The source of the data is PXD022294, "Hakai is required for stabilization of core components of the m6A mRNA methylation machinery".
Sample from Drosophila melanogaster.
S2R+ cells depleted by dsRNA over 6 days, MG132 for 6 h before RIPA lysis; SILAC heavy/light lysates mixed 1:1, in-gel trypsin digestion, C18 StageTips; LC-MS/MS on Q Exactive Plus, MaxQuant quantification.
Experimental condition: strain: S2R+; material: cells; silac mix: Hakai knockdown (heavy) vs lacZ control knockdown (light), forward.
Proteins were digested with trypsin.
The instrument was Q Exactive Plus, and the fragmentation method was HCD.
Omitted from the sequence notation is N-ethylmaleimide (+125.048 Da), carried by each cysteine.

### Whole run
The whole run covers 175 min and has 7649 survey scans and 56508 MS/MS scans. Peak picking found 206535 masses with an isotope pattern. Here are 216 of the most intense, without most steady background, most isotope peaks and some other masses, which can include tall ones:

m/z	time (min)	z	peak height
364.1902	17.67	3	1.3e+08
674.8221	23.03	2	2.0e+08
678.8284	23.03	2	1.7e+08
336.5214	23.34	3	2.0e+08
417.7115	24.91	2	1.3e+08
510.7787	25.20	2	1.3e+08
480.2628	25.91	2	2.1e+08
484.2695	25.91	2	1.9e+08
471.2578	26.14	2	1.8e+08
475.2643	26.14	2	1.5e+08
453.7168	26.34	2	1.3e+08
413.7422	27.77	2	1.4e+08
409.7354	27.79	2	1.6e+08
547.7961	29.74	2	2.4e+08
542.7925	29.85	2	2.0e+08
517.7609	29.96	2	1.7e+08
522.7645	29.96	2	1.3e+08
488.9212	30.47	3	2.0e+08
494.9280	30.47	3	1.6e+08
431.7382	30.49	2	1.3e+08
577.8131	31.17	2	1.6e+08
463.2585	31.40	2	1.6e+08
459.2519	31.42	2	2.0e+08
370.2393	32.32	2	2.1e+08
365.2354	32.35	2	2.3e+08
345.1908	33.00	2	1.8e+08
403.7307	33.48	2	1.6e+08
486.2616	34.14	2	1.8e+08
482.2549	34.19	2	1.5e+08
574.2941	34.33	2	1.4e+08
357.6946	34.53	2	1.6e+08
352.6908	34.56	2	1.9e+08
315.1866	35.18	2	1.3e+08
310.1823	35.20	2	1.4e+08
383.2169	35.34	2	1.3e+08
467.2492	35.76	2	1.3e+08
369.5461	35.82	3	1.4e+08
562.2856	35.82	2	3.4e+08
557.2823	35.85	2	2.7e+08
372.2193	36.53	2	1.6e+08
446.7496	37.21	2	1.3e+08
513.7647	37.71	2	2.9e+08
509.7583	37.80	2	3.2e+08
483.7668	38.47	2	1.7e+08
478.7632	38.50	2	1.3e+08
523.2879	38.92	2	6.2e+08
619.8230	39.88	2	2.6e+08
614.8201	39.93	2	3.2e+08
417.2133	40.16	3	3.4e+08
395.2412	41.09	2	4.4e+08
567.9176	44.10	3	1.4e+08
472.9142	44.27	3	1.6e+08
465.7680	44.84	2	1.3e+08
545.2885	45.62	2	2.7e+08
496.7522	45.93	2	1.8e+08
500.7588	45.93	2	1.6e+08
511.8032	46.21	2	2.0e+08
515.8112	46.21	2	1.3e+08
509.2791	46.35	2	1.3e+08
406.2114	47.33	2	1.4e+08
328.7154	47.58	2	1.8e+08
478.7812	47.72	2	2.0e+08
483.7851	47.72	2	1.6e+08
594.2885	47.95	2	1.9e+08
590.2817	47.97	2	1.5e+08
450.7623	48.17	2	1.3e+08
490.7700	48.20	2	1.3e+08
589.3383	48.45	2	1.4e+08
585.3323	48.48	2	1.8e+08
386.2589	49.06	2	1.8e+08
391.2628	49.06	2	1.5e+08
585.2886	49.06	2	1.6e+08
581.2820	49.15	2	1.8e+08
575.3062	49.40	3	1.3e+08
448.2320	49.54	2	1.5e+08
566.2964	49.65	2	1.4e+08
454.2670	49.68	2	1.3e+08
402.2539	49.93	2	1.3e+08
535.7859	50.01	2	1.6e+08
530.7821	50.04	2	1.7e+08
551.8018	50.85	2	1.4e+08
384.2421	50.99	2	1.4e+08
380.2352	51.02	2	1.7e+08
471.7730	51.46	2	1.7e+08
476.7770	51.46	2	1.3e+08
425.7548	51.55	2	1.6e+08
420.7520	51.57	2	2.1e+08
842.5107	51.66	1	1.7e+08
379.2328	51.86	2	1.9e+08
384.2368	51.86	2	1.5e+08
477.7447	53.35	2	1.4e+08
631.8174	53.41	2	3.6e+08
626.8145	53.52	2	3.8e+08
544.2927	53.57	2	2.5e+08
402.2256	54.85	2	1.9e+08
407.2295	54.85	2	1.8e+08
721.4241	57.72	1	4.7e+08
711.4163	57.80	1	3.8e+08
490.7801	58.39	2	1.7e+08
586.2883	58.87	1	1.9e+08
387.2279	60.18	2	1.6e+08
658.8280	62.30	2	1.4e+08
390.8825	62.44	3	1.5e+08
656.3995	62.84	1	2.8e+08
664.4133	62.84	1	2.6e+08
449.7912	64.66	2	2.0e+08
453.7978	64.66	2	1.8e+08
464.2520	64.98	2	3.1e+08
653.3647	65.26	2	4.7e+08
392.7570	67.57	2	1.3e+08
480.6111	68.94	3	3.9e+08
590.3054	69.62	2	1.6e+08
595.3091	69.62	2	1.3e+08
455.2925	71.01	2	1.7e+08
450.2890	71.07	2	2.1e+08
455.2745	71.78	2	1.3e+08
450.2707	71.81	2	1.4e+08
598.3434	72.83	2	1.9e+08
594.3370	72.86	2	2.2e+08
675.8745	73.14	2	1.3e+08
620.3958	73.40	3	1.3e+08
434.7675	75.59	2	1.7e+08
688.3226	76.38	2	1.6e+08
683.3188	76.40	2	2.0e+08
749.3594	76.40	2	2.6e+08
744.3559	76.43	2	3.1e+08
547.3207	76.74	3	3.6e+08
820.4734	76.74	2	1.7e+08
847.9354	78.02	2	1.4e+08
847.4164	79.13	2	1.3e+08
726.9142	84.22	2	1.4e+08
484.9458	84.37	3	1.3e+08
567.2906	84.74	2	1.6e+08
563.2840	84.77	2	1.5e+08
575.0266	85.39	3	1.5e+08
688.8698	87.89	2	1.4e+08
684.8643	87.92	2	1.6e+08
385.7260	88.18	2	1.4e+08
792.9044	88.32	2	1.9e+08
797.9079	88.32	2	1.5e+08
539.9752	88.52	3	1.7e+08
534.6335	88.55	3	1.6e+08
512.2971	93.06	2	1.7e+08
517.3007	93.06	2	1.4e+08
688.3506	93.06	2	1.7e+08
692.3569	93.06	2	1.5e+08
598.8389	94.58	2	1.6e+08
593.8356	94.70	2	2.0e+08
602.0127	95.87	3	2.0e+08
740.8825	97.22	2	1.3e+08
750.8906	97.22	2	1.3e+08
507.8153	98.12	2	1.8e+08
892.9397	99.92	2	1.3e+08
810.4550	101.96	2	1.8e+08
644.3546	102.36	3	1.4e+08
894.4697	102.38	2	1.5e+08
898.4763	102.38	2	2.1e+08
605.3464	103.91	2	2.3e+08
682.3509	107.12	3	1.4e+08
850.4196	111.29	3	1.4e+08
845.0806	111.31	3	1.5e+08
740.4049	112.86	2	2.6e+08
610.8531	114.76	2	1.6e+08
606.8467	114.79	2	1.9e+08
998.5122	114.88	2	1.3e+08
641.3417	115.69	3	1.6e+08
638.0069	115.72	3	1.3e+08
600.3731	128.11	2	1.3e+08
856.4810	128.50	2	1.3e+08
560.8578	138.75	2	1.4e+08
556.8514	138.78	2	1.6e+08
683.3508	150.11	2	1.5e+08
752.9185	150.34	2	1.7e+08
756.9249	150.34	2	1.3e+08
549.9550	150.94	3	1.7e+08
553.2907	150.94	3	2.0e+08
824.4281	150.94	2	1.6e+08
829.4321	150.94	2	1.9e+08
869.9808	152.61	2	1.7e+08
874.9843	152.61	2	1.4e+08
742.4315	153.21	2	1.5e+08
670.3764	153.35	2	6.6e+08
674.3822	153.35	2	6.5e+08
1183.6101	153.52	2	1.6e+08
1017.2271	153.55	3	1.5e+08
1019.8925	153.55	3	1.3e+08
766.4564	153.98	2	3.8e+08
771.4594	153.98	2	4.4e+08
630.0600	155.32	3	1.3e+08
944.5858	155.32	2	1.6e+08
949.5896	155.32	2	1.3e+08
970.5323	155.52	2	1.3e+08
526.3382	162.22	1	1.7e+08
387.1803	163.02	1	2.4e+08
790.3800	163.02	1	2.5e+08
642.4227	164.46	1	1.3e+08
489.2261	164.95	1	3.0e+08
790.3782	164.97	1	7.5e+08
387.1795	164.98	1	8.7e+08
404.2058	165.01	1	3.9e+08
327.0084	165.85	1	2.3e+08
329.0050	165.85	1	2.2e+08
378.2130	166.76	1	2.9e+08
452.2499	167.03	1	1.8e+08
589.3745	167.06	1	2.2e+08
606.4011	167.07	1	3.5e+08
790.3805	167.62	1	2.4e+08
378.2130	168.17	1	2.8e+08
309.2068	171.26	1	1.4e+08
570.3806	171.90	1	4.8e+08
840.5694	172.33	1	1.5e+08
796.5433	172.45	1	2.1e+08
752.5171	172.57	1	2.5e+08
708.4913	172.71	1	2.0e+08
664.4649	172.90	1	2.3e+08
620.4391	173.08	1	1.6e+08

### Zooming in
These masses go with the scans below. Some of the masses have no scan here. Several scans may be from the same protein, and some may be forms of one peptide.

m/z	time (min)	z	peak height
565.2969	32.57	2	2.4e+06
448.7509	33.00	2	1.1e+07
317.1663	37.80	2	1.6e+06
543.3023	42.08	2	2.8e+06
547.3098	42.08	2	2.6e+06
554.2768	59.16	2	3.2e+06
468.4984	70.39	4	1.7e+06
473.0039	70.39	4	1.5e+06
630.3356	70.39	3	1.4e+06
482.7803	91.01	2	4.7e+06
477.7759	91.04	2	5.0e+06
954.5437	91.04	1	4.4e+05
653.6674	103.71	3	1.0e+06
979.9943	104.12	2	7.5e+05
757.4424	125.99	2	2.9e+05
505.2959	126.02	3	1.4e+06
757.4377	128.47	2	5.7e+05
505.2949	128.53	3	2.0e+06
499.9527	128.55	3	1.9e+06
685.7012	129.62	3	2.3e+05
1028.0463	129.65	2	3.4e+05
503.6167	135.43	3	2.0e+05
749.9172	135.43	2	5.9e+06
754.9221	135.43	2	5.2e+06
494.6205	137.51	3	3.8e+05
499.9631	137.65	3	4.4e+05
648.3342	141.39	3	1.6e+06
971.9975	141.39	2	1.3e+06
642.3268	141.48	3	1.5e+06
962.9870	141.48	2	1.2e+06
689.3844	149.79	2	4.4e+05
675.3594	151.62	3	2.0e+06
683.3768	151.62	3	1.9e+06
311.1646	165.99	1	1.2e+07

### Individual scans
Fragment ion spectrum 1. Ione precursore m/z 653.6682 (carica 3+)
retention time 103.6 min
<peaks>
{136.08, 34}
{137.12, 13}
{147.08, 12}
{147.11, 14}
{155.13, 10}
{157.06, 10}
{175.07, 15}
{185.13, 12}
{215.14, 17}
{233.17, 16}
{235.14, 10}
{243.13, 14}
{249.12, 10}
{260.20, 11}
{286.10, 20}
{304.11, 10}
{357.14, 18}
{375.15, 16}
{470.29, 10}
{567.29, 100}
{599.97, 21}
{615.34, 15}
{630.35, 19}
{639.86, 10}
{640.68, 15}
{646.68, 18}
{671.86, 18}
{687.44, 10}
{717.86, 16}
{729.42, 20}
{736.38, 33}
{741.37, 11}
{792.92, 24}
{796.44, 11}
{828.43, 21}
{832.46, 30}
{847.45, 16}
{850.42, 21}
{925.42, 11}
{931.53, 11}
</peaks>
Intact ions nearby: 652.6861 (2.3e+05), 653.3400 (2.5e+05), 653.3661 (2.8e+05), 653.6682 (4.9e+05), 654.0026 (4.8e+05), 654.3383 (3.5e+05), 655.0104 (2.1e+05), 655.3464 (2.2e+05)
Match: SSEALENM[Oxidation]FNAIR[Label:13C(6)15N(4)]PFAK[Label:13C(6)15N(2)] (confidence 90%)
From: Maternal protein exuperantia (exu, P28750)
Ions assigned:
137.12  y1-H2O
147.08  a2
155.13  y1
157.06  b2-H2O
175.07  b2
286.10  b3-H2O
304.11  b3
357.14  b4-H2O
375.15  b4
470.29  y4
639.86  y11-CH4SO++
671.86  y11++
736.38  y12++
792.92  y13++
796.44  y14-CH4SO++
828.43  y14++

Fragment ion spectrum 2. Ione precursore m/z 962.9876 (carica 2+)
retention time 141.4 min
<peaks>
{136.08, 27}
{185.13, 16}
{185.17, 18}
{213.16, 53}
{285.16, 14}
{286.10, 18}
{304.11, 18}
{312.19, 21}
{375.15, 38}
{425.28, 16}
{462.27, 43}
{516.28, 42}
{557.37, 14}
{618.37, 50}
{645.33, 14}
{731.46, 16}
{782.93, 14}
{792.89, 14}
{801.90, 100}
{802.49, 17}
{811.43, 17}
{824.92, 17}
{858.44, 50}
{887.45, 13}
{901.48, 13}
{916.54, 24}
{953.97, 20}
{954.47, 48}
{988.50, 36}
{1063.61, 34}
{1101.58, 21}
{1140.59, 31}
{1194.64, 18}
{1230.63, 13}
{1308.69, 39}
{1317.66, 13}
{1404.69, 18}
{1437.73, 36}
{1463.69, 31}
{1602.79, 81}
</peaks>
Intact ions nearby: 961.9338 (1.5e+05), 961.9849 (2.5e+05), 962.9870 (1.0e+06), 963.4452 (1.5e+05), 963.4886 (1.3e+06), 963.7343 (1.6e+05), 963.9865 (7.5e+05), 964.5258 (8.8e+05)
Compared with scan 1, this peptide measures about 34.02 Da lighter. Shared peaks include that scan's b3 and b4. Shifted by that mass, divided by the ion's charge: that scan's y14++ to 811.43.
Match: SSEALENMFNAIRPFAK (confidence 99%)
From: Maternal protein exuperantia (exu, P28750)
Ions assigned:
185.13  AL internal
286.10  b3-H2O
304.11  b3
375.15  b4
462.27  y4
618.37  y5
731.46  y6
802.49  y7
811.43  y14++
916.54  y8
953.97  prec-H2O++
954.47  prec-NH3++
1063.61  y9
1194.64  y10
1308.69  y11
1437.73  y12
1463.69  b13

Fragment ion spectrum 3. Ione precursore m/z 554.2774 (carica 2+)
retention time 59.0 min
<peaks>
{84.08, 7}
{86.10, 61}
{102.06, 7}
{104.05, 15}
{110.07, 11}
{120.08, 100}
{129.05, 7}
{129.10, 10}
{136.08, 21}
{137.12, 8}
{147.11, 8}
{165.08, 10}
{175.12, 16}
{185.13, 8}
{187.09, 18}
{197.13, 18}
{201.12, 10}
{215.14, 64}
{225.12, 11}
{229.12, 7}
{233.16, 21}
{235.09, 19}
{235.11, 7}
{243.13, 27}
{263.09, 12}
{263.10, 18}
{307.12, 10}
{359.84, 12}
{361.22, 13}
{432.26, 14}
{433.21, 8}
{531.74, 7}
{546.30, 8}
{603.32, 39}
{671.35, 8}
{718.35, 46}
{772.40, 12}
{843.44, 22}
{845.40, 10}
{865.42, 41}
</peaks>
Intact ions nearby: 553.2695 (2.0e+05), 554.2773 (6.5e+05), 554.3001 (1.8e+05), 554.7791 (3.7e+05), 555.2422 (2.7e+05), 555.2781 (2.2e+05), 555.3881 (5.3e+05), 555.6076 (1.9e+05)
Match: ELFDGNASVR (confidence 99%)
From: Maternal protein exuperantia (exu, P28750)
Ions assigned:
86.10  imm. L/I
102.06  a1
120.08  imm. F
175.12  y1
215.14  a2
225.12  b2-H2O
235.11  FD-CO internal
243.13  b2
263.10  FD internal
361.22  y3
432.26  y4
433.21  y8++
546.30  y5
603.32  y6
718.35  y7
865.42  y8

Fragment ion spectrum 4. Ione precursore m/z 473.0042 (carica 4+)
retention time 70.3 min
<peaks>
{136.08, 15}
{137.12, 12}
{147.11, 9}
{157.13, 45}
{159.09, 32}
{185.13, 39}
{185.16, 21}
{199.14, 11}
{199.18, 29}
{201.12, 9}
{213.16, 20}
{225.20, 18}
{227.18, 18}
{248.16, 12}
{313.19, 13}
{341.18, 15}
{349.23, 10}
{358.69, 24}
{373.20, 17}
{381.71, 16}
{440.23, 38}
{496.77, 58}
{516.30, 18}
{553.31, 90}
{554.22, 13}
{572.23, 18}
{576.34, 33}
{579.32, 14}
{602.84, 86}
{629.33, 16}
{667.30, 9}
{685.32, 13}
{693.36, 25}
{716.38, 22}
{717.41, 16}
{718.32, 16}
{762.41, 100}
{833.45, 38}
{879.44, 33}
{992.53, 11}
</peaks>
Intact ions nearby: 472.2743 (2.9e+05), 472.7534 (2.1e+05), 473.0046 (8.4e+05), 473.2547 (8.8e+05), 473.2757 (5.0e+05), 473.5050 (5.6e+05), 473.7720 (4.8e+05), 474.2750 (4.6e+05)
Match: AGPSSDGIVLIYHEER[Label:13C(6)15N(4)]K[Label:13C(6)15N(2)] (confidence 90%)
From: Maternal protein exuperantia (exu, P28750)
Ions assigned:
136.08  imm. Y
137.12  y1-H2O
185.16  IV-CO internal
199.18  LI-CO internal
213.16  IV internal
227.18  LI internal
358.69  y5++
440.23  y6++
496.77  y7++
553.31  y8++
554.22  b7-H2O
572.23  b7
579.32  y4
602.84  y9++
667.30  b8-H2O
685.32  b8
716.38  y5
879.44  y6
992.53  y7

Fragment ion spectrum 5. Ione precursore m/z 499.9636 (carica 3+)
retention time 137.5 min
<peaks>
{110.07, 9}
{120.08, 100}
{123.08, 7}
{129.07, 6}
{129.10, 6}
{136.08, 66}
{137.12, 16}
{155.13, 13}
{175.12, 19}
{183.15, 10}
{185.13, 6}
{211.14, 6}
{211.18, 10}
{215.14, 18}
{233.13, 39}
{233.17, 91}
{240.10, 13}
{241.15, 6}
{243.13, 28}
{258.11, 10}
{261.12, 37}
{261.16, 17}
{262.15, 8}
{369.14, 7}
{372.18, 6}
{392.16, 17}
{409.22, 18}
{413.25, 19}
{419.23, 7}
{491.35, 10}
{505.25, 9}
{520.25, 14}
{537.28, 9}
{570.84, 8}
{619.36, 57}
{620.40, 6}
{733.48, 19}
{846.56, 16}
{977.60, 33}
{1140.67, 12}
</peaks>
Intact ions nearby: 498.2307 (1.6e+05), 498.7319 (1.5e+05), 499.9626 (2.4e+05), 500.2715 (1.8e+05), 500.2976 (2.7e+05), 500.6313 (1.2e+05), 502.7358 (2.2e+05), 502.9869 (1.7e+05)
Match: FIPYMILESLK[Label:13C(6)15N(2)]K[Label:13C(6)15N(2)] (confidence 99%)
From: Maternal protein exuperantia (exu, P28750)
Ions assigned:
120.08  imm. F
136.08  imm. Y
137.12  y1-H2O
155.13  y1
183.15  IP-CO internal
211.14  IP internal
215.14  LE-CO internal
233.13  PY-CO internal
233.17  a2
243.13  LE internal
261.12  PY internal
261.16  b2
392.16  PYM internal
413.25  y10+++
491.35  y4
505.25  IPYM internal
570.84  y9++
619.36  y10++
620.40  y5
733.48  y6
846.56  y7
977.60  y8
1140.67  y9

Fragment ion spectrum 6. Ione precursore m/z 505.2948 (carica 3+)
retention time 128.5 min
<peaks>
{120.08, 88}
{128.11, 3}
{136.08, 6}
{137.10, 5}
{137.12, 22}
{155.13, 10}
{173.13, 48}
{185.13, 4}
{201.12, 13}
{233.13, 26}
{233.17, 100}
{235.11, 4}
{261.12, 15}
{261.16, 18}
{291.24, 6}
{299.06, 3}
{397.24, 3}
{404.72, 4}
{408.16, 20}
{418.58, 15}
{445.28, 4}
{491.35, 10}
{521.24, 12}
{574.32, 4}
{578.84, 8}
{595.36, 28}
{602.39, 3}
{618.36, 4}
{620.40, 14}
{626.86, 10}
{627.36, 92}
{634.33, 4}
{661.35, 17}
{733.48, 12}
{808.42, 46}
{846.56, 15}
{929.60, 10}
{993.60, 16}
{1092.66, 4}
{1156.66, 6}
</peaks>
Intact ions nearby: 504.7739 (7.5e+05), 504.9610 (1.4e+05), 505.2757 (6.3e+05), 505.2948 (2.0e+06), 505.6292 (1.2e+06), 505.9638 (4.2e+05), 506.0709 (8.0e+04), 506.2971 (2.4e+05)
Compared with scan 5, this peptide measures about 15.99 Da heavier. Shared peaks include that scan's b2, y1, y4, y5, y6 and y7. Shifted by that mass, divided by the ion's charge: that scan's y8 to 993.60, y9 to 1156.66, y9++ to 578.84, y10++ to 627.36, y10+++ to 418.58.
Match: FIPYM[Oxidation]ILESLK[Label:13C(6)15N(2)]K[Label:13C(6)15N(2)] (confidence 99%)
From: Maternal protein exuperantia (exu, P28750)
Ions assigned:
120.08  imm. F
136.08  imm. Y
137.12  y1-H2O
155.13  y1
173.13  SL-CO internal
201.12  SL internal
233.13  PY-CO internal
233.17  a2
261.12  PY internal
261.16  b2
291.24  y2
408.16  PYM[Oxidation] internal
418.58  y10+++
491.35  y4
521.24  IPYM[Oxidation] internal
578.84  y9++
595.36  y10-CH4SO++
602.39  y5-H2O
618.36  y10-H2O++
620.40  y5
627.36  y10++
634.33  PYM[Oxidation]IL internal
733.48  y6
846.56  y7
929.60  y8-CH4SO
993.60  y8
1092.66  y9-CH4SO
1156.66  y9

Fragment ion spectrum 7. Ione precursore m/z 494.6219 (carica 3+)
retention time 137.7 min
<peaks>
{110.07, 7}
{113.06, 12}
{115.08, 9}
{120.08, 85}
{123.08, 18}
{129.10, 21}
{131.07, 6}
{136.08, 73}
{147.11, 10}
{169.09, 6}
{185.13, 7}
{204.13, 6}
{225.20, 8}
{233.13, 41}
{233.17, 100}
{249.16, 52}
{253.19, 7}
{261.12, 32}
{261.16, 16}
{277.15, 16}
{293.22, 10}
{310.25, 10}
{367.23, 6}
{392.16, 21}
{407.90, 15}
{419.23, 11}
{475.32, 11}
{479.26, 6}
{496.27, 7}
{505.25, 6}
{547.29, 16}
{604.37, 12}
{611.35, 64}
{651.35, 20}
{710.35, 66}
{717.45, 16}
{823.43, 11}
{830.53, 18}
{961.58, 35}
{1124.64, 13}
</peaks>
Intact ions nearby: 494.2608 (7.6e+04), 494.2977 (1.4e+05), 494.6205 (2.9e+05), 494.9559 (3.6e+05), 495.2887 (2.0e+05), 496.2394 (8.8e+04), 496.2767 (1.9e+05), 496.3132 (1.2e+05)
Against scan 5, the neutral mass is about 16.03 Da lighter. Recurring here: that scan's b2. Shifted by that mass: that scan's y4 to 475.32, y5 to 604.37, y6 to 717.45, y7 to 830.53, y8 to 961.58.
Match: FIPYMILESLKK (confidence 99%)
From: Maternal protein exuperantia (exu, P28750)
Ions assigned:
120.08  imm. F
129.10  y1-H2O
136.08  imm. Y
147.11  y1
233.13  PY-CO internal
233.17  a2
261.12  PY internal
261.16  b2
392.16  PYM internal
407.90  y10+++
475.32  y4
505.25  IPYM internal
604.37  y5
611.35  y10++
717.45  y6
830.53  y7
961.58  y8
1124.64  y9

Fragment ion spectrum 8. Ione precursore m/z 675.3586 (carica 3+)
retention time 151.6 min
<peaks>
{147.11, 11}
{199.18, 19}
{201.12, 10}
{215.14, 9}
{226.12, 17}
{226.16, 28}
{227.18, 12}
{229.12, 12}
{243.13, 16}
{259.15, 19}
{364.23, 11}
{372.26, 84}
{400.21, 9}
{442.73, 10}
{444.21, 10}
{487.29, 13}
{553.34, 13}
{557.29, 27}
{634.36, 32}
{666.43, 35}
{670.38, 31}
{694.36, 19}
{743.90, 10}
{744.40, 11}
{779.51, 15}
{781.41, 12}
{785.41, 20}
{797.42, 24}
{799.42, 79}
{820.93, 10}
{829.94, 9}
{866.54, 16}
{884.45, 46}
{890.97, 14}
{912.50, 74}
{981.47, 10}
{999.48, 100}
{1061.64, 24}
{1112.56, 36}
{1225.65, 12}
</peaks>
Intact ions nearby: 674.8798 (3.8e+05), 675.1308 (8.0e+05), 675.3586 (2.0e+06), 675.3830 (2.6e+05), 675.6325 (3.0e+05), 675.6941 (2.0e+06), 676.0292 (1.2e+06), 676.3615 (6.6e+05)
Match: DKAELLELLDSYFDPKK (confidence 99%)
From: Maternal protein exuperantia (exu, P28750)
Ions assigned:
147.11  y1
199.18  LL-CO internal
201.12  LD-CO internal
215.14  EL-CO internal
226.12  b2-H2O
226.16  PK internal
227.18  LL internal
229.12  LD internal
243.13  EL internal
372.26  y3
400.21  b7++
442.73  y7++
444.21  b4
487.29  y4
557.29  b5
634.36  y5
670.38  b6
781.41  b7-H2O
797.42  y6
799.42  b7
884.45  y7
890.97  y15++
912.50  b8
981.47  y8-H2O
999.48  y8
1112.56  y9
1225.65  y10

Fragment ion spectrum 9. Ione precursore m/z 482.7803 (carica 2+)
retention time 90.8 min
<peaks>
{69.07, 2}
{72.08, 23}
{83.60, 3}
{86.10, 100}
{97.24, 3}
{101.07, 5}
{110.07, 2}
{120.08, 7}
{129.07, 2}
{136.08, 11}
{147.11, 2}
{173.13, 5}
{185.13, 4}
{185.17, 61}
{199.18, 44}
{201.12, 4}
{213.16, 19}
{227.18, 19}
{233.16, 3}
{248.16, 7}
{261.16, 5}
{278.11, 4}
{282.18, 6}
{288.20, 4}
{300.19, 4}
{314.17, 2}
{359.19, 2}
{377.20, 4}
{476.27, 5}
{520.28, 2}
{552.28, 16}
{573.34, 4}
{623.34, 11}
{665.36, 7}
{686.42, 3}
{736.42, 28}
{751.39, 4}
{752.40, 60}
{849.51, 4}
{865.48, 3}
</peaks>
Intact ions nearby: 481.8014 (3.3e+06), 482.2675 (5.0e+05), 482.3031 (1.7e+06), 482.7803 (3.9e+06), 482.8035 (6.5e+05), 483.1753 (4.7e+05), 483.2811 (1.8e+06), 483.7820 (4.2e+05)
Match: VISIGFYR[Label:13C(6)15N(4)] (confidence 99%)
From: Maternal protein exuperantia (exu, P28750)
Ions assigned:
72.08  imm. V
86.10  imm. L/I
120.08  imm. F
136.08  imm. Y
173.13  IS-CO internal
185.13  y1
185.17  a2
201.12  IS internal
213.16  b2
282.18  b3-H2O
300.19  b3
552.28  y4
665.36  y5
752.40  y6
865.48  y7

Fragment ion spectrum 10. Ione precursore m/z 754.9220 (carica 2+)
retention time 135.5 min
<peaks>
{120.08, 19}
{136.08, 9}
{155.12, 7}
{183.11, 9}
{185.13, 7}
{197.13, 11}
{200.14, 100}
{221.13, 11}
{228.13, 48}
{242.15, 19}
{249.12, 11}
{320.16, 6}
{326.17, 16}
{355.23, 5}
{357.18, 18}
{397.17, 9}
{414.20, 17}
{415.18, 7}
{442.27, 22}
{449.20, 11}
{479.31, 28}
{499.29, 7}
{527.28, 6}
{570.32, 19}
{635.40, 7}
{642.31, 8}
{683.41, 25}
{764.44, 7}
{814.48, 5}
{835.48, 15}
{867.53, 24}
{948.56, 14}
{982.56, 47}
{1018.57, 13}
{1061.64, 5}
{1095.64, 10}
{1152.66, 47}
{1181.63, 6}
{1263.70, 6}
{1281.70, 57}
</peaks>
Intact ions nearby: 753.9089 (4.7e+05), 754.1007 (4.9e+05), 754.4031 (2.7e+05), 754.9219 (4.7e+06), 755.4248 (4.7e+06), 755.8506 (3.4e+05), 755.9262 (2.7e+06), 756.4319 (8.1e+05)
Match: NIEGLDIALQSIGR[Label:13C(6)15N(4)] (confidence 99%)
From: Maternal protein exuperantia (exu, P28750)
Ions assigned:
185.13  y1
200.14  a2
228.13  b2
242.15  y2
355.23  y3
357.18  b3
397.17  b4-NH3
414.20  b4
415.18  EGLD internal
442.27  y4
499.29  a5
527.28  b5
570.32  y5
642.31  b6
683.41  y6
867.53  y8
982.56  y9
1095.64  y10
1152.66  y11
1263.70  y12-H2O
1281.70  y12

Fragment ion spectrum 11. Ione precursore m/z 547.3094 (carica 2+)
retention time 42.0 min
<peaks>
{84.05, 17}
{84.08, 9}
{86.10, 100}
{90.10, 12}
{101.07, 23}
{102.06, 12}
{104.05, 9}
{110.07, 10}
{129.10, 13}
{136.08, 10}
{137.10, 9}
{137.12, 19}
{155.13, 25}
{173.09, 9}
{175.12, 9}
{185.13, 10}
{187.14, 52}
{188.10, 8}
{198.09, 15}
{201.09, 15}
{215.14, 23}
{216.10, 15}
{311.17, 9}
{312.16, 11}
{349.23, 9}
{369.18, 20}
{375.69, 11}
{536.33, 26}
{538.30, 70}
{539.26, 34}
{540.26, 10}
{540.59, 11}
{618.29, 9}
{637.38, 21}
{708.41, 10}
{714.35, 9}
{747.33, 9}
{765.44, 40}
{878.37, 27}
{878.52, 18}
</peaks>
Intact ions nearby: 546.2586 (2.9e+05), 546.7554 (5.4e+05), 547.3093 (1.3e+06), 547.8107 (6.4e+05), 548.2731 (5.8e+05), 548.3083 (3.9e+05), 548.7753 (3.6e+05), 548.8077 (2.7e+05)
Match: QSLGATPNGLK[Label:13C(6)15N(2)] (confidence 99%)
From: Maternal protein exuperantia (exu, P28750)
Ions assigned:
84.05  imm. Q-NH3
86.10  imm. L/I
101.07  a1
137.12  y1-H2O
155.13  y1
173.09  AT internal
188.10  a2
198.09  b2-H2O
216.10  b2
311.17  b3-H2O
312.16  b3-NH3
369.18  b4-NH3
536.33  y5
538.30  prec-H2O++
637.38  y6
708.41  y7
765.44  y8
878.52  y9

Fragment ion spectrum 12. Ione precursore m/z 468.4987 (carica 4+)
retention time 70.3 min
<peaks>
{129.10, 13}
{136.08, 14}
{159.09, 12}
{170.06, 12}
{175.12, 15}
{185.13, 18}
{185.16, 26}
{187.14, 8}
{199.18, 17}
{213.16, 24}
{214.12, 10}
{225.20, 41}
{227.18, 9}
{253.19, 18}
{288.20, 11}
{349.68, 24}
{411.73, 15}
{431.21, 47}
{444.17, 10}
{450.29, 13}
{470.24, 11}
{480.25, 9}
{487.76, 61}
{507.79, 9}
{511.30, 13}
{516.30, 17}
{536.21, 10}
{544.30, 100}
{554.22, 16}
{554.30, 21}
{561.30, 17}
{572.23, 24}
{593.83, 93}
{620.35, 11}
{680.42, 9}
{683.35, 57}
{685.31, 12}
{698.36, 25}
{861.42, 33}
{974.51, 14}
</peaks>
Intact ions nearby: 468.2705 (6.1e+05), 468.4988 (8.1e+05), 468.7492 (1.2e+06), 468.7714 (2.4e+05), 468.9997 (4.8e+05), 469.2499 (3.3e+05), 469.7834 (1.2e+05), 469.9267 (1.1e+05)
Relative to scan 4, the neutral mass is about 18.02 Da lighter. Shared peaks include that scan's b7 and b8. Shifted by that mass, divided by the ion's charge: scan 4's y4 to 561.30, y5 to 698.36, y5++ to 349.68, y6 to 861.42, y6++ to 431.21.
Match: AGPSSDGIVLIYHEERK (confidence 90%)
From: Maternal protein exuperantia (exu, P28750)
Ions assigned:
129.10  y1-H2O
136.08  imm. Y
185.16  IV-CO internal
199.18  LI-CO internal
213.16  IV internal
227.18  LI internal
349.68  y5++
431.21  y6++
444.17  PSSDG internal
487.76  y7++
544.30  y8++
554.22  b7-H2O
561.30  y4
572.23  b7
593.83  y9++
685.31  b8
698.36  y5
861.42  y6
974.51  y7

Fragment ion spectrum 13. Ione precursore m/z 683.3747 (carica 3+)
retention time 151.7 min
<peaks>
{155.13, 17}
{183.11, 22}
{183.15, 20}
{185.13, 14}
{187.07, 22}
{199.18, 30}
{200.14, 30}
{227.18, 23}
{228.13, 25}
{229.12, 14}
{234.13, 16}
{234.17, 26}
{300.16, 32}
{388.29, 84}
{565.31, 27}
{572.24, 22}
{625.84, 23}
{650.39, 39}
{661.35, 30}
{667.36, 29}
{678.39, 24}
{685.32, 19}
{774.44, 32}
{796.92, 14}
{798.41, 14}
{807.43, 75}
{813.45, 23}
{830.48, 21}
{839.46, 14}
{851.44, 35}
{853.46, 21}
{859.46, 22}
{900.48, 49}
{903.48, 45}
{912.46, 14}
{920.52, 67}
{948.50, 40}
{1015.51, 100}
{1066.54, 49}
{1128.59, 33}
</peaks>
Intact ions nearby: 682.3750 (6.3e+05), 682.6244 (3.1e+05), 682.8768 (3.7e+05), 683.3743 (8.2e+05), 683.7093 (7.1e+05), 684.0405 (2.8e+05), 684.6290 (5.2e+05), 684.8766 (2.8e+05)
Match: DK[Label:13C(6)15N(2)]AELLELLDSYFDPK[Label:13C(6)15N(2)]K[Label:13C(6)15N(2)] (confidence 99%)
From: Maternal protein exuperantia (exu, P28750)
Ions assigned:
155.13  y1
199.18  LL-CO internal
227.18  LL internal
229.12  LD internal
234.13  b2-H2O
234.17  PK[Label:13C(6)15N(2)] internal
388.29  y3
565.31  b5
650.39  y5
678.39  b6
807.43  b7
813.45  y6
900.48  y7
920.52  b8
1015.51  y8
1128.59  y9

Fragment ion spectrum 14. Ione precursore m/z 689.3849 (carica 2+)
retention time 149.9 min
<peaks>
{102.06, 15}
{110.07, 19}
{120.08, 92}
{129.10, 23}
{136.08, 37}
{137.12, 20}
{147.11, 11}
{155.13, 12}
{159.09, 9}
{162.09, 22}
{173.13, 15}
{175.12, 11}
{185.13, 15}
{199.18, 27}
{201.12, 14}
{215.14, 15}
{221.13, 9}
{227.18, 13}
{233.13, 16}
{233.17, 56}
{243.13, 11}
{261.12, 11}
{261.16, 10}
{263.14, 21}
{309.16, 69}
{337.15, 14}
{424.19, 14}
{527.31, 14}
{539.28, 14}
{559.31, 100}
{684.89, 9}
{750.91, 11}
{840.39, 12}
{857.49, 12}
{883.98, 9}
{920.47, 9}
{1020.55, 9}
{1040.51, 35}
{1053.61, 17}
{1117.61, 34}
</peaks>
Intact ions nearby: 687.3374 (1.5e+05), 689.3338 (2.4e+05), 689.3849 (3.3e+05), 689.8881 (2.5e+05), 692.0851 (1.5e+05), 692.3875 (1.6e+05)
Compared with scan 6, the neutral mass is about 136.11 Da lighter. The peaks in common include that scan's b2 and y1. Moved by the same mass, divided by the ion's charge: that scan's y8 to 857.49 (y7 here), y9 to 1020.55 (y8 here), y10++ to 559.31 (y9++ here).
Match: FIPYM[Oxidation]ILESLK[Label:13C(6)15N(2)] (confidence 65%)
From: Maternal protein exuperantia (exu, P28750), if the peptide is right
Ions assigned:
102.06  imm. E
120.08  imm. F
136.08  imm. Y
137.12  y1-H2O
155.13  y1
173.13  SL-CO internal
199.18  IL-CO internal
201.12  SL internal
215.14  LE-CO internal
227.18  IL internal
233.13  PY-CO internal
233.17  a2
243.13  LE internal
261.12  PY internal
261.16  b2
527.31  y9-CH4SO++
559.31  y9++
857.49  y7
1020.55  y8
1053.61  y9-CH4SO
1117.61  y9

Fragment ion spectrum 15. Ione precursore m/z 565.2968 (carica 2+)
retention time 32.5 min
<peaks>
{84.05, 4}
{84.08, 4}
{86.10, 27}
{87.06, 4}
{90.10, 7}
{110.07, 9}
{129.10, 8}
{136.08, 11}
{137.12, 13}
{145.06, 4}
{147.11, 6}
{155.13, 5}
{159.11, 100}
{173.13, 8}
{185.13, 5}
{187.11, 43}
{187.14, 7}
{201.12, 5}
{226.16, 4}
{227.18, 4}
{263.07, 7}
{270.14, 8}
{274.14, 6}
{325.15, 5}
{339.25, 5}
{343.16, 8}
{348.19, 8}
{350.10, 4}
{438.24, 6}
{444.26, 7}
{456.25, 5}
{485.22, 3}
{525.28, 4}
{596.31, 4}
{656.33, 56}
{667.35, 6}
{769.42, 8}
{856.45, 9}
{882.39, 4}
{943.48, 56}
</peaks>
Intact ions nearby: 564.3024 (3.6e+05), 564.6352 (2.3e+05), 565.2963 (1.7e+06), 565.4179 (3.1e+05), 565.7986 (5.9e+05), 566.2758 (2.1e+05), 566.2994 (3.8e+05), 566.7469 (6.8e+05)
Match: SVSSLPDSTTK[Label:13C(6)15N(2)] (confidence 99%)
From: Maternal protein exuperantia (exu, P28750)
Ions assigned:
86.10  imm. L/I
137.12  y1-H2O
155.13  y1
159.11  a2
173.13  SL-CO internal
187.11  b2
201.12  SL internal
274.14  b3
343.16  b4-H2O
444.26  y4
456.25  b5-H2O
656.33  y6
769.42  y7
856.45  y8
943.48  y9

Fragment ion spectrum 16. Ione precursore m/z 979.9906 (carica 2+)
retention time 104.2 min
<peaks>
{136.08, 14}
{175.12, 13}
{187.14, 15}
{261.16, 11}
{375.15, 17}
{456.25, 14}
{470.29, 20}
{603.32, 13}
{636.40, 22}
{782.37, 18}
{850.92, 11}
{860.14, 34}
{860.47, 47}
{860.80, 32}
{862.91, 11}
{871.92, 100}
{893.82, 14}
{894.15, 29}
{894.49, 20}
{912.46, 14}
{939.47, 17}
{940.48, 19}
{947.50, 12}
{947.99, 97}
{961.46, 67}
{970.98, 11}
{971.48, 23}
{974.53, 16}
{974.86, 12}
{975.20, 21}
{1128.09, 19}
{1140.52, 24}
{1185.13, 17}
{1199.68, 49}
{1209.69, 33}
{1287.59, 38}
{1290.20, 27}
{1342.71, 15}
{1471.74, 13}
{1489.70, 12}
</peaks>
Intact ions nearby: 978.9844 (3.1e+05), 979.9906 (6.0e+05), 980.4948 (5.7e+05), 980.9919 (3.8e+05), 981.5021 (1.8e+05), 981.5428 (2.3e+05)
Relative to scan 2, the neutral mass is about 34.01 Da heavier. Recurring here: that scan's b4. Shifted by that mass: that scan's y11 to 1342.71, y12 to 1471.74.
Match: SSEALENM[Oxidation]FNAIR[Label:13C(6)15N(4)]PFAK[Label:13C(6)15N(2)] (confidence 70%)
From: Maternal protein exuperantia (exu, P28750), if the peptide is right
Ions assigned:
375.15  b4
470.29  y4
636.40  y5
947.99  prec-CH4SO++
970.98  prec-H2O++
971.48  prec-NH3++
1342.71  y11
1471.74  y12
1489.70  b13

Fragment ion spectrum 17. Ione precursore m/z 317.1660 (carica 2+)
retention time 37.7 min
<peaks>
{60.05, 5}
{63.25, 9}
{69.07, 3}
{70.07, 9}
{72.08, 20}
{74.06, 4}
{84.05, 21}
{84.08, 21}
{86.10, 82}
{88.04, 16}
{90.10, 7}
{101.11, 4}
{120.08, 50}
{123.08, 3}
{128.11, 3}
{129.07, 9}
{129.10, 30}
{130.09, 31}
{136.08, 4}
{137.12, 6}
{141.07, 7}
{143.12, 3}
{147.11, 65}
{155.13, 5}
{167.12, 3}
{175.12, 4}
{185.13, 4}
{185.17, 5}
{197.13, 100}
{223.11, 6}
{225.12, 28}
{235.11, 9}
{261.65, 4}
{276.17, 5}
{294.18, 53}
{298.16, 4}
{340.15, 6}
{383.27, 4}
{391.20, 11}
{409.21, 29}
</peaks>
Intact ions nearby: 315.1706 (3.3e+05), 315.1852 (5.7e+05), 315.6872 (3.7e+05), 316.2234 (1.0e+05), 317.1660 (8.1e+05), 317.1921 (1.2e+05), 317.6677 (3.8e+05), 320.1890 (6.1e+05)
Match: not identified

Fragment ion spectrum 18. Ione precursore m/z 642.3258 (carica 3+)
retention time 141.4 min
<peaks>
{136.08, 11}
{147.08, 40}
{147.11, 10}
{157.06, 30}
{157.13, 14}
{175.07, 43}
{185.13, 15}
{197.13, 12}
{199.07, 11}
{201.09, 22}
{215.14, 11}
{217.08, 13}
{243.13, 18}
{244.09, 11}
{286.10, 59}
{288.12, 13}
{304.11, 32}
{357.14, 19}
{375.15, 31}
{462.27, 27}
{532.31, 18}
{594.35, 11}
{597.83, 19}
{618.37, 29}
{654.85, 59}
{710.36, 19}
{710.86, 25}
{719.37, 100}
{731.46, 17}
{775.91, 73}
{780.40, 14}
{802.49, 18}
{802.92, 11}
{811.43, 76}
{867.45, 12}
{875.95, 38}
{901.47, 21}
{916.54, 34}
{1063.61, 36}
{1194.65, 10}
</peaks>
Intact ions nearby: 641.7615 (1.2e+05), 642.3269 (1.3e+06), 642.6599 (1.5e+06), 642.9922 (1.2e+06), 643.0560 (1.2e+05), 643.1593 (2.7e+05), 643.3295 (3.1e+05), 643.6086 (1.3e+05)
The same neutral mass as scan 2, at another charge and at about the same time. Recurring here: that scan's y4, y5, y6, y7, y8, y9, y10 and y14++.
Match: SSEALENMFNAIRPFAK (confidence 99%)
From: Maternal protein exuperantia (exu, P28750)
Ions assigned:
147.08  a2
147.11  y1
157.06  b2-H2O
157.13  AL-CO internal
175.07  b2
185.13  AL internal
199.07  SE-H2O internal
201.09  EA internal
215.14  LE-CO internal
217.08  SE internal
243.13  LE internal
244.09  EN internal
286.10  b3-H2O
288.12  SEA internal
304.11  b3
357.14  b4-H2O
375.15  b4
462.27  y4
532.31  y9++
597.83  y10++
618.37  y5
654.85  y11++
710.36  y12-H2O++
710.86  y12-NH3++
719.37  y12++
731.46  y6
775.91  y13++
802.49  y7
802.92  y14-NH3++
811.43  y14++
875.95  y15++
916.54  y8
1063.61  y9
1194.65  y10

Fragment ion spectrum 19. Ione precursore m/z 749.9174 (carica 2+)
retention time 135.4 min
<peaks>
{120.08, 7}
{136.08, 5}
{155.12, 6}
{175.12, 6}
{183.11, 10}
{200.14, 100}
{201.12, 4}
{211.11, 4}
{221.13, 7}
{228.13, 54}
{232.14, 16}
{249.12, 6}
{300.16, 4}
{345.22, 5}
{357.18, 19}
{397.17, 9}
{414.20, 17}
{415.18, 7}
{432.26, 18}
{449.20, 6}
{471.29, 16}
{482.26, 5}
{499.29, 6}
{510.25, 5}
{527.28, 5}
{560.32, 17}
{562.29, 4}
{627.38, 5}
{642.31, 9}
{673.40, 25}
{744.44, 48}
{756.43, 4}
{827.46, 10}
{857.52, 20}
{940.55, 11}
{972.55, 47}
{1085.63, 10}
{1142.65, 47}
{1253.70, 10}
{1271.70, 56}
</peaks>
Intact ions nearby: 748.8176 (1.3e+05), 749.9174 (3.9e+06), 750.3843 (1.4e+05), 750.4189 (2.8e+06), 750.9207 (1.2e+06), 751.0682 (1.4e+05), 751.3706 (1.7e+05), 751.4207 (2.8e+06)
Relative to scan 10, this peptide measures about 10.01 Da lighter. The peaks in common include that scan's b2, b3, b4, b5 and b6. Moved by the same mass: scan 10's y1 to 175.12, y2 to 232.14, y3 to 345.22, y4 to 432.26, y5 to 560.32.
Match: NIEGLDIALQSIGR (confidence 99%)
From: Maternal protein exuperantia (exu, P28750)
Ions assigned:
175.12  y1
183.11  SI-H2O internal
200.14  a2
201.12  SI internal
211.11  b2-NH3
228.13  b2
232.14  y2
300.16  IEG internal
345.22  y3
357.18  b3
397.17  b4-NH3
414.20  b4
415.18  EGLD internal
432.26  y4
499.29  a5
510.25  b5-NH3
527.28  b5
560.32  y5
642.31  b6
673.40  y6
744.44  y7
857.52  y8
972.55  y9
1085.63  y10
1142.65  y11
1253.70  y12-H2O
1271.70  y12

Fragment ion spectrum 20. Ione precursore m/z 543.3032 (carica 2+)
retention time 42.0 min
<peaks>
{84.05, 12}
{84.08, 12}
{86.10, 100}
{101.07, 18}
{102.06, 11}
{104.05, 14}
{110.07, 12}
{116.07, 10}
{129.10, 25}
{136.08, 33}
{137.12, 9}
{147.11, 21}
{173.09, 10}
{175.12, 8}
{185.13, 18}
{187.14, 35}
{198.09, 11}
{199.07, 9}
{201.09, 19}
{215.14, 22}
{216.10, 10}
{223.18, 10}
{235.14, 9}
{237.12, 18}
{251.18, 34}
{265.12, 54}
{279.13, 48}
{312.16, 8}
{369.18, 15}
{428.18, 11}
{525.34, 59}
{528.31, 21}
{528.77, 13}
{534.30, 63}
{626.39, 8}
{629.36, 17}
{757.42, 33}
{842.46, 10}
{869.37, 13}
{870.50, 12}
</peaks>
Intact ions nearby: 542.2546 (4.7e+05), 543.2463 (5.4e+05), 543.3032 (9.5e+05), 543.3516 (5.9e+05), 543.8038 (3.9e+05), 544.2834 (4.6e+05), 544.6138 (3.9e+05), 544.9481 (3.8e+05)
Compared with scan 11, the neutral mass is about 8.01 Da lighter. Shared peaks include that scan's b2. Shifted by that mass: scan 11's y1 to 147.11, y5 to 528.31, y6 to 629.36, y8 to 757.42, y9 to 870.50.
Match: QSLGATPNGLK (confidence 99%)
From: Maternal protein exuperantia (exu, P28750)
Ions assigned:
84.05  imm. Q-NH3
84.08  imm. K-NH3
86.10  imm. L/I
101.07  a1
129.10  y1-H2O
147.11  y1
198.09  b2-H2O
199.07  b2-NH3
216.10  b2
312.16  b3-NH3
369.18  b4-NH3
528.31  y5
534.30  prec-H2O++
629.36  y6
757.42  y8
870.50  y9

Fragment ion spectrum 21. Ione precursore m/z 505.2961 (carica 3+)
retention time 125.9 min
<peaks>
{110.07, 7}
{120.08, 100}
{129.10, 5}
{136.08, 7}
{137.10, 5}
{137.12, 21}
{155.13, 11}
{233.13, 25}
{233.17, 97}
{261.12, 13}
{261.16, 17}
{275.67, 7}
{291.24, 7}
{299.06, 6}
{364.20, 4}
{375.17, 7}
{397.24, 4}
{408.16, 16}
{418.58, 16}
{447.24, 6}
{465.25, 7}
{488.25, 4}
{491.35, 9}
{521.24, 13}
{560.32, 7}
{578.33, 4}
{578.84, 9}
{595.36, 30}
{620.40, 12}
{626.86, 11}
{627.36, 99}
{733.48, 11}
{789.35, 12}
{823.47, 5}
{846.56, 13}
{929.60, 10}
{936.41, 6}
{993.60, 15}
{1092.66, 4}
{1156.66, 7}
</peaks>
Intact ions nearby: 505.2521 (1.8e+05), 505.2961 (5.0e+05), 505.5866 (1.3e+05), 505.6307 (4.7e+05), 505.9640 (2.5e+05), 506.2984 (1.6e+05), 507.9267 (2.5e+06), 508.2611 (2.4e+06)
The same precursor as scan 6, but 3 min earlier. Recurring here: scan 6's y5, y6, y7, y8, y9, y9++, y10++ and y10+++.
Match: FIPYM[Oxidation]ILESLK[Label:13C(6)15N(2)]K[Label:13C(6)15N(2)] (confidence 99%)
From: Maternal protein exuperantia (exu, P28750)
Ions assigned:
120.08  imm. F
136.08  imm. Y
137.12  y1-H2O
155.13  y1
233.13  PY-CO internal
233.17  a2
261.12  PY internal
261.16  b2
291.24  y2
408.16  PYM[Oxidation] internal
418.58  y10+++
491.35  y4
521.24  IPYM[Oxidation] internal
578.84  y9++
595.36  y10-CH4SO++
620.40  y5
627.36  y10++
733.48  y6
846.56  y7
929.60  y8-CH4SO
993.60  y8
1092.66  y9-CH4SO
1156.66  y9

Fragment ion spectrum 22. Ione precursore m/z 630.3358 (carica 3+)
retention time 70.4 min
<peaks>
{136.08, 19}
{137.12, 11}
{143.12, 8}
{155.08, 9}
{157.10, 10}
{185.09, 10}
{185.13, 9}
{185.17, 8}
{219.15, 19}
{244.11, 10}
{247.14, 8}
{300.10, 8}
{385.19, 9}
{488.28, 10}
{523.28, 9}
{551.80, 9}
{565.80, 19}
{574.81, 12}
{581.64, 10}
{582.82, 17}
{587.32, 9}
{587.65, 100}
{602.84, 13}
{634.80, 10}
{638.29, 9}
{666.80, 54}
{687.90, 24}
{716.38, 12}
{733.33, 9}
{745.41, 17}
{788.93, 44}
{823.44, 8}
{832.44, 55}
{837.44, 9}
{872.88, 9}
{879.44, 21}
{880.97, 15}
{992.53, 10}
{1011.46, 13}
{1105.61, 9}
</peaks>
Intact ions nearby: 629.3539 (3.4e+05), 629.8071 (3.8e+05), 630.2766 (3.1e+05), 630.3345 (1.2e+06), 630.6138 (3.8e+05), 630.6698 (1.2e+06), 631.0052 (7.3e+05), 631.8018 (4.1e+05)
The same neutral mass as scan 4, at another charge and at about the same time. The peaks in common include scan 4's y5, y6, y7 and y9++.
Match: AGPSSDGIVLIYHEER[Label:13C(6)15N(4)]K[Label:13C(6)15N(2)] (confidence 99%)
From: Maternal protein exuperantia (exu, P28750)
Ions assigned:
136.08  imm. Y
137.12  y1-H2O
587.65  y15+++
602.84  y9++
687.90  y11++
716.38  y5
745.41  y12++
788.93  y13++
823.44  y14-H2O++
832.44  y14++
879.44  y6
880.97  y15++
992.53  y7
1105.61  y8

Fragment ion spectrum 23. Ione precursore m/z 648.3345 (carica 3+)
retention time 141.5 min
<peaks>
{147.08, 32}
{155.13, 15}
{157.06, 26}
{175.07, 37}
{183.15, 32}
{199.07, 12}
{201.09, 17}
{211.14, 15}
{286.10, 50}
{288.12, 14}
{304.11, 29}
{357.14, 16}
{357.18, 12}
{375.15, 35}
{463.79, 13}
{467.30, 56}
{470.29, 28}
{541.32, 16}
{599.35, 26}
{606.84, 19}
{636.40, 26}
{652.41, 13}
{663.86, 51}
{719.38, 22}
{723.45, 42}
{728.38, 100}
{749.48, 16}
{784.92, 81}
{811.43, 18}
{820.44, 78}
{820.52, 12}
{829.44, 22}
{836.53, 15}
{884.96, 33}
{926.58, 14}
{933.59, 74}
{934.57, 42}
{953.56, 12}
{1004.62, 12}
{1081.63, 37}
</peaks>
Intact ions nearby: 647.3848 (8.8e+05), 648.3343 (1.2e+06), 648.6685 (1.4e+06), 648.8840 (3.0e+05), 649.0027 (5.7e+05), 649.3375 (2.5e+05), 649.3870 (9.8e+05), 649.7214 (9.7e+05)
Relative to scan 1, the neutral mass is about 16.00 Da lighter. Recurring here: scan 1's b2, b3, b4, y1 and y4. Shifted by that mass, divided by the ion's charge: scan 1's y11++ to 663.86, y12++ to 728.38, y13++ to 784.92, y14++ to 820.44.
Match: SSEALENMFNAIR[Label:13C(6)15N(4)]PFAK[Label:13C(6)15N(2)] (confidence 99%)
From: Maternal protein exuperantia (exu, P28750)
Ions assigned:
147.08  a2
155.13  y1
157.06  b2-H2O
175.07  b2
201.09  EA internal
286.10  b3-H2O
288.12  SEA internal
304.11  b3
357.14  b4-H2O
357.18  LEN internal
375.15  b4
470.29  y4
541.32  y9++
606.84  y10++
636.40  y5
663.86  y11++
719.38  y12-H2O++
728.38  y12++
749.48  y6
784.92  y13++
811.43  y14-H2O++
820.44  y14++
820.52  y7
884.96  y15++
934.57  y8
1081.63  y9

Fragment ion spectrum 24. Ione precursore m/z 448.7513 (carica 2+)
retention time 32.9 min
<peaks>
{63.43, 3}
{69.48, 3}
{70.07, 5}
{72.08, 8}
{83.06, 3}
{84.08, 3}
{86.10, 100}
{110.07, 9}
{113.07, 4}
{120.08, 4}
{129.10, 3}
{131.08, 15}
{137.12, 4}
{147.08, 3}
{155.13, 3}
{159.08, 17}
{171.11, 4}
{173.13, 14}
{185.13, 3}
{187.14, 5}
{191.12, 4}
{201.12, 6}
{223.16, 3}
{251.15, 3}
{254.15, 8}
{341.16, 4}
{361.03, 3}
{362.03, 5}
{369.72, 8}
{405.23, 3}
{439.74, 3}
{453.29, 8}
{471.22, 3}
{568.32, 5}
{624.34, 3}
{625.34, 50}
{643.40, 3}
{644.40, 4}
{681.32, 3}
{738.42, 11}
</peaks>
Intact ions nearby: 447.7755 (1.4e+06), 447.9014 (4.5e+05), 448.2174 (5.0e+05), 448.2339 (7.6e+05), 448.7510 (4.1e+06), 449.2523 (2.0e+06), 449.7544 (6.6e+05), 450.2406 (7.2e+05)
Match: ASIGDANIK[Label:13C(6)15N(2)] (confidence 99%)
From: Maternal protein exuperantia (exu, P28750)
Ions assigned:
86.10  imm. L/I
131.08  a2
137.12  y1-H2O
155.13  y1
159.08  b2
171.11  IG internal
173.13  SI-CO internal
201.12  SI internal
254.15  b3-H2O
369.72  y7++
439.74  prec-H2O++
453.29  y4
568.32  y5
625.34  y6
738.42  y7

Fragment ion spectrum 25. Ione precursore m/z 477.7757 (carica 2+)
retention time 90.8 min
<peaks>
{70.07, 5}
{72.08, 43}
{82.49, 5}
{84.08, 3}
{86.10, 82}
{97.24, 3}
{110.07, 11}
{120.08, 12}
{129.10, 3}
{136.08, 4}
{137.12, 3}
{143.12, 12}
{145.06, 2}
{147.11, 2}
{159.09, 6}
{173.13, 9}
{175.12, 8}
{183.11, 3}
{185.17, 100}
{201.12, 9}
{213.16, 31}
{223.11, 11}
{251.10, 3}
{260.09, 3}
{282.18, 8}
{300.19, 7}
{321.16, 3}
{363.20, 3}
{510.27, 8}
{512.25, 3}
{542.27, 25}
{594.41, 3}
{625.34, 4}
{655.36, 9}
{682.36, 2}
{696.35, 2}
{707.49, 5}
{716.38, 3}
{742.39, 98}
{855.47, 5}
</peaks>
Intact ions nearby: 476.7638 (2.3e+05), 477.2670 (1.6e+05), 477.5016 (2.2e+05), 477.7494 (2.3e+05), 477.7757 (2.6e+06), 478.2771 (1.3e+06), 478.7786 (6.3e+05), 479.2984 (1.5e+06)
Against scan 9, this peptide measures about 10.01 Da lighter. Shared peaks include scan 9's b2 and b3. Shifted by that mass: that scan's y1 to 175.12, y4 to 542.27, y5 to 655.36, y6 to 742.39, y7 to 855.47.
Match: VISIGFYR (confidence 99%)
From: Maternal protein exuperantia (exu, P28750)
Ions assigned:
72.08  imm. V
86.10  imm. L/I
120.08  imm. F
136.08  imm. Y
173.13  IS-CO internal
175.12  y1
183.11  IS-H2O internal
185.17  a2
201.12  IS internal
213.16  b2
282.18  b3-H2O
300.19  b3
321.16  y2-NH3
542.27  y4
655.36  y5
742.39  y6
855.47  y7

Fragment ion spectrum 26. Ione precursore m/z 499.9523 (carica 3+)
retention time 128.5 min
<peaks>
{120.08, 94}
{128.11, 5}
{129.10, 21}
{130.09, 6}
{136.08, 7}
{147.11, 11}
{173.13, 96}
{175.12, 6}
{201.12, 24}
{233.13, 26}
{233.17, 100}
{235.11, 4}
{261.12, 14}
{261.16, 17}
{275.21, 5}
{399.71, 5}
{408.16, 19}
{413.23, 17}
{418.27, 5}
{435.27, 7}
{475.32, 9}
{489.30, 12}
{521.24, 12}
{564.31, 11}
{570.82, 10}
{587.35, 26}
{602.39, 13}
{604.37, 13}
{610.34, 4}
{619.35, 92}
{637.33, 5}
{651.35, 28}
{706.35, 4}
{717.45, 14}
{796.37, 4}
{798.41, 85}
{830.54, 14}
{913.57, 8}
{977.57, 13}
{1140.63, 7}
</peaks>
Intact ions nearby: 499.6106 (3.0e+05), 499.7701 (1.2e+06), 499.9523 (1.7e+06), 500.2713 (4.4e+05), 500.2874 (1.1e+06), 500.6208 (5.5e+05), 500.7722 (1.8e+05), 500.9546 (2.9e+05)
Compared with scan 7, the neutral mass is about 15.99 Da heavier. Shared peaks include scan 7's b2, y1, y4, y5, y6 and y7. Shifted by that mass, divided by the ion's charge: scan 7's y8 to 977.57, y9 to 1140.63, y10++ to 619.35, y10+++ to 413.23.
Match: FIPYM[Oxidation]ILESLKK (confidence 99%)
From: Maternal protein exuperantia (exu, P28750)
Ions assigned:
120.08  imm. F
129.10  y1-H2O
130.09  y1-NH3
136.08  imm. Y
147.11  y1
233.13  PY-CO internal
233.17  a2
261.12  PY internal
261.16  b2
275.21  y2
408.16  PYM[Oxidation] internal
413.23  y10+++
475.32  y4
521.24  IPYM[Oxidation] internal
570.82  y9++
587.35  y10-CH4SO++
604.37  y5
610.34  y10-H2O++
619.35  y10++
717.45  y6
830.54  y7
913.57  y8-CH4SO
977.57  y8
1140.63  y9
Further peaks fit a co-eluting peptide: SIFSEFLR [z=2] - y1 175.12, b2 201.12, y3 435.27, y4 564.31, y5 651.35, y6 798.41

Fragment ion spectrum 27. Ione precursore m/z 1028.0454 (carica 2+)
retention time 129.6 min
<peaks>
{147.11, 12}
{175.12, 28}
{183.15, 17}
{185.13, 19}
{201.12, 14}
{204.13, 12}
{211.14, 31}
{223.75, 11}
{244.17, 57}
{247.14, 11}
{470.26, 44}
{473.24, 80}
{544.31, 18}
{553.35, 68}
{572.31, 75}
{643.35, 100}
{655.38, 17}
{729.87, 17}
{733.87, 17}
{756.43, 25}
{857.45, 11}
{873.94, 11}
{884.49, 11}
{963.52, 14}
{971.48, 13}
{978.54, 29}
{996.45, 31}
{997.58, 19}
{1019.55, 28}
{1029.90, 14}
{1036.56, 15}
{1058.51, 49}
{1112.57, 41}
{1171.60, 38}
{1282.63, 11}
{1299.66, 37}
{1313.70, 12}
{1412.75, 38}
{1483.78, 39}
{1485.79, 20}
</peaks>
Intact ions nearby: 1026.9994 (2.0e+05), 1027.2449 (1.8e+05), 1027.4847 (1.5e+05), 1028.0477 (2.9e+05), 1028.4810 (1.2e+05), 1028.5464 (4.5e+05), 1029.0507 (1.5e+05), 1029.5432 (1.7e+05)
Match: [Delta:H(2)C(2)]-LAFDVALQLSNSDGKPEPK (confidence 85%)
From: Maternal protein exuperantia (exu, P28750)
Ions assigned:
147.11  y1
183.15  a2
185.13  AL internal
201.12  LS internal
211.14  b2
244.17  y2
470.26  y4
473.24  b4
544.31  a5
572.31  b5
643.35  b6
655.38  y6
733.87  y14-NH3++
756.43  b7
884.49  b8
971.48  y9
997.58  b9
1058.51  y10
1171.60  y11
1282.63  y12-NH3
1299.66  y12
1412.75  y13
1483.78  y14

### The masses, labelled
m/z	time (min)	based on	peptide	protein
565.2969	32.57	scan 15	SVSSLPDSTTK[Label:13C(6)15N(2)]	exu
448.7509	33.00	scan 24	ASIGDANIK[Label:13C(6)15N(2)]	exu
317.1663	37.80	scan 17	not assigned	-
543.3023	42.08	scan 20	QSLGATPNGLK	exu
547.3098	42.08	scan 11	QSLGATPNGLK[Label:13C(6)15N(2)]	exu
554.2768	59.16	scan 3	ELFDGNASVR	exu
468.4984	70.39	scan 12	AGPSSDGIVLIYHEERK	exu
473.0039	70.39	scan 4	AGPSSDGIVLIYHEER[Label:13C(6)15N(4)]K[Label:13C(6)15N(2)]	exu
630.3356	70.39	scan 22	AGPSSDGIVLIYHEER[Label:13C(6)15N(4)]K[Label:13C(6)15N(2)]	exu
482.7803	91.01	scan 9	VISIGFYR[Label:13C(6)15N(4)]	exu
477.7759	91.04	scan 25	VISIGFYR	exu
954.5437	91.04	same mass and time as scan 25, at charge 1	VISIGFYR	exu
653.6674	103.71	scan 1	SSEALENM[Oxidation]FNAIR[Label:13C(6)15N(4)]PFAK[Label:13C(6)15N(2)]	exu
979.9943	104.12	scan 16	SSEALENM[Oxidation]FNAIR[Label:13C(6)15N(4)]PFAK[Label:13C(6)15N(2)] (uncertain)	exu, if the peptide is right
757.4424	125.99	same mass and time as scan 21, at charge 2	FIPYM[Oxidation]ILESLK[Label:13C(6)15N(2)]K[Label:13C(6)15N(2)]	exu
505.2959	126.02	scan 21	FIPYM[Oxidation]ILESLK[Label:13C(6)15N(2)]K[Label:13C(6)15N(2)]	exu
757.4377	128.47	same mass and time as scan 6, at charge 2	FIPYM[Oxidation]ILESLK[Label:13C(6)15N(2)]K[Label:13C(6)15N(2)]	exu
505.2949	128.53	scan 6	FIPYM[Oxidation]ILESLK[Label:13C(6)15N(2)]K[Label:13C(6)15N(2)]	exu
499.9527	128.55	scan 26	FIPYM[Oxidation]ILESLKK	exu
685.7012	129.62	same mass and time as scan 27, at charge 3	[Delta:H(2)C(2)]-LAFDVALQLSNSDGKPEPK	exu
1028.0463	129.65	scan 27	[Delta:H(2)C(2)]-LAFDVALQLSNSDGKPEPK	exu
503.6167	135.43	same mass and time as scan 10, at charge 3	NIEGLDIALQSIGR[Label:13C(6)15N(4)]	exu
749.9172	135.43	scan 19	NIEGLDIALQSIGR	exu
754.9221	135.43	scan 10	NIEGLDIALQSIGR[Label:13C(6)15N(4)]	exu
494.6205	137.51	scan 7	FIPYMILESLKK	exu
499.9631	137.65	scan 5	FIPYMILESLK[Label:13C(6)15N(2)]K[Label:13C(6)15N(2)]	exu
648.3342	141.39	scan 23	SSEALENMFNAIR[Label:13C(6)15N(4)]PFAK[Label:13C(6)15N(2)]	exu
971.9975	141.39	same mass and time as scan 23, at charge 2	SSEALENMFNAIR[Label:13C(6)15N(4)]PFAK[Label:13C(6)15N(2)]	exu
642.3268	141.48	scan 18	SSEALENMFNAIRPFAK	exu
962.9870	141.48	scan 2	SSEALENMFNAIRPFAK	exu
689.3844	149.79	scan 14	FIPYM[Oxidation]ILESLK[Label:13C(6)15N(2)] (uncertain)	exu, if the peptide is right
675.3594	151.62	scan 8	DKAELLELLDSYFDPKK	exu
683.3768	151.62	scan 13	DK[Label:13C(6)15N(2)]AELLELLDSYFDPK[Label:13C(6)15N(2)]K[Label:13C(6)15N(2)]	exu
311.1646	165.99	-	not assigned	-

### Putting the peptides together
- Scans 1, 2, 3, 4, 5, 6, 7, 8, 9, 10, 11, 12, 13, 15, 18, 19, 20, 21, 22, 23, 24, 25, 26 and 27: 11 peptides of Maternal protein exuperantia (exu, P28750). These scans cover residues 85-92, 126-154, 177-185, 255-264, 267-302, 367-380, 385-401, 454-464 and 481-491 of its 532 residues. Scans 14 and 16 may belong here too.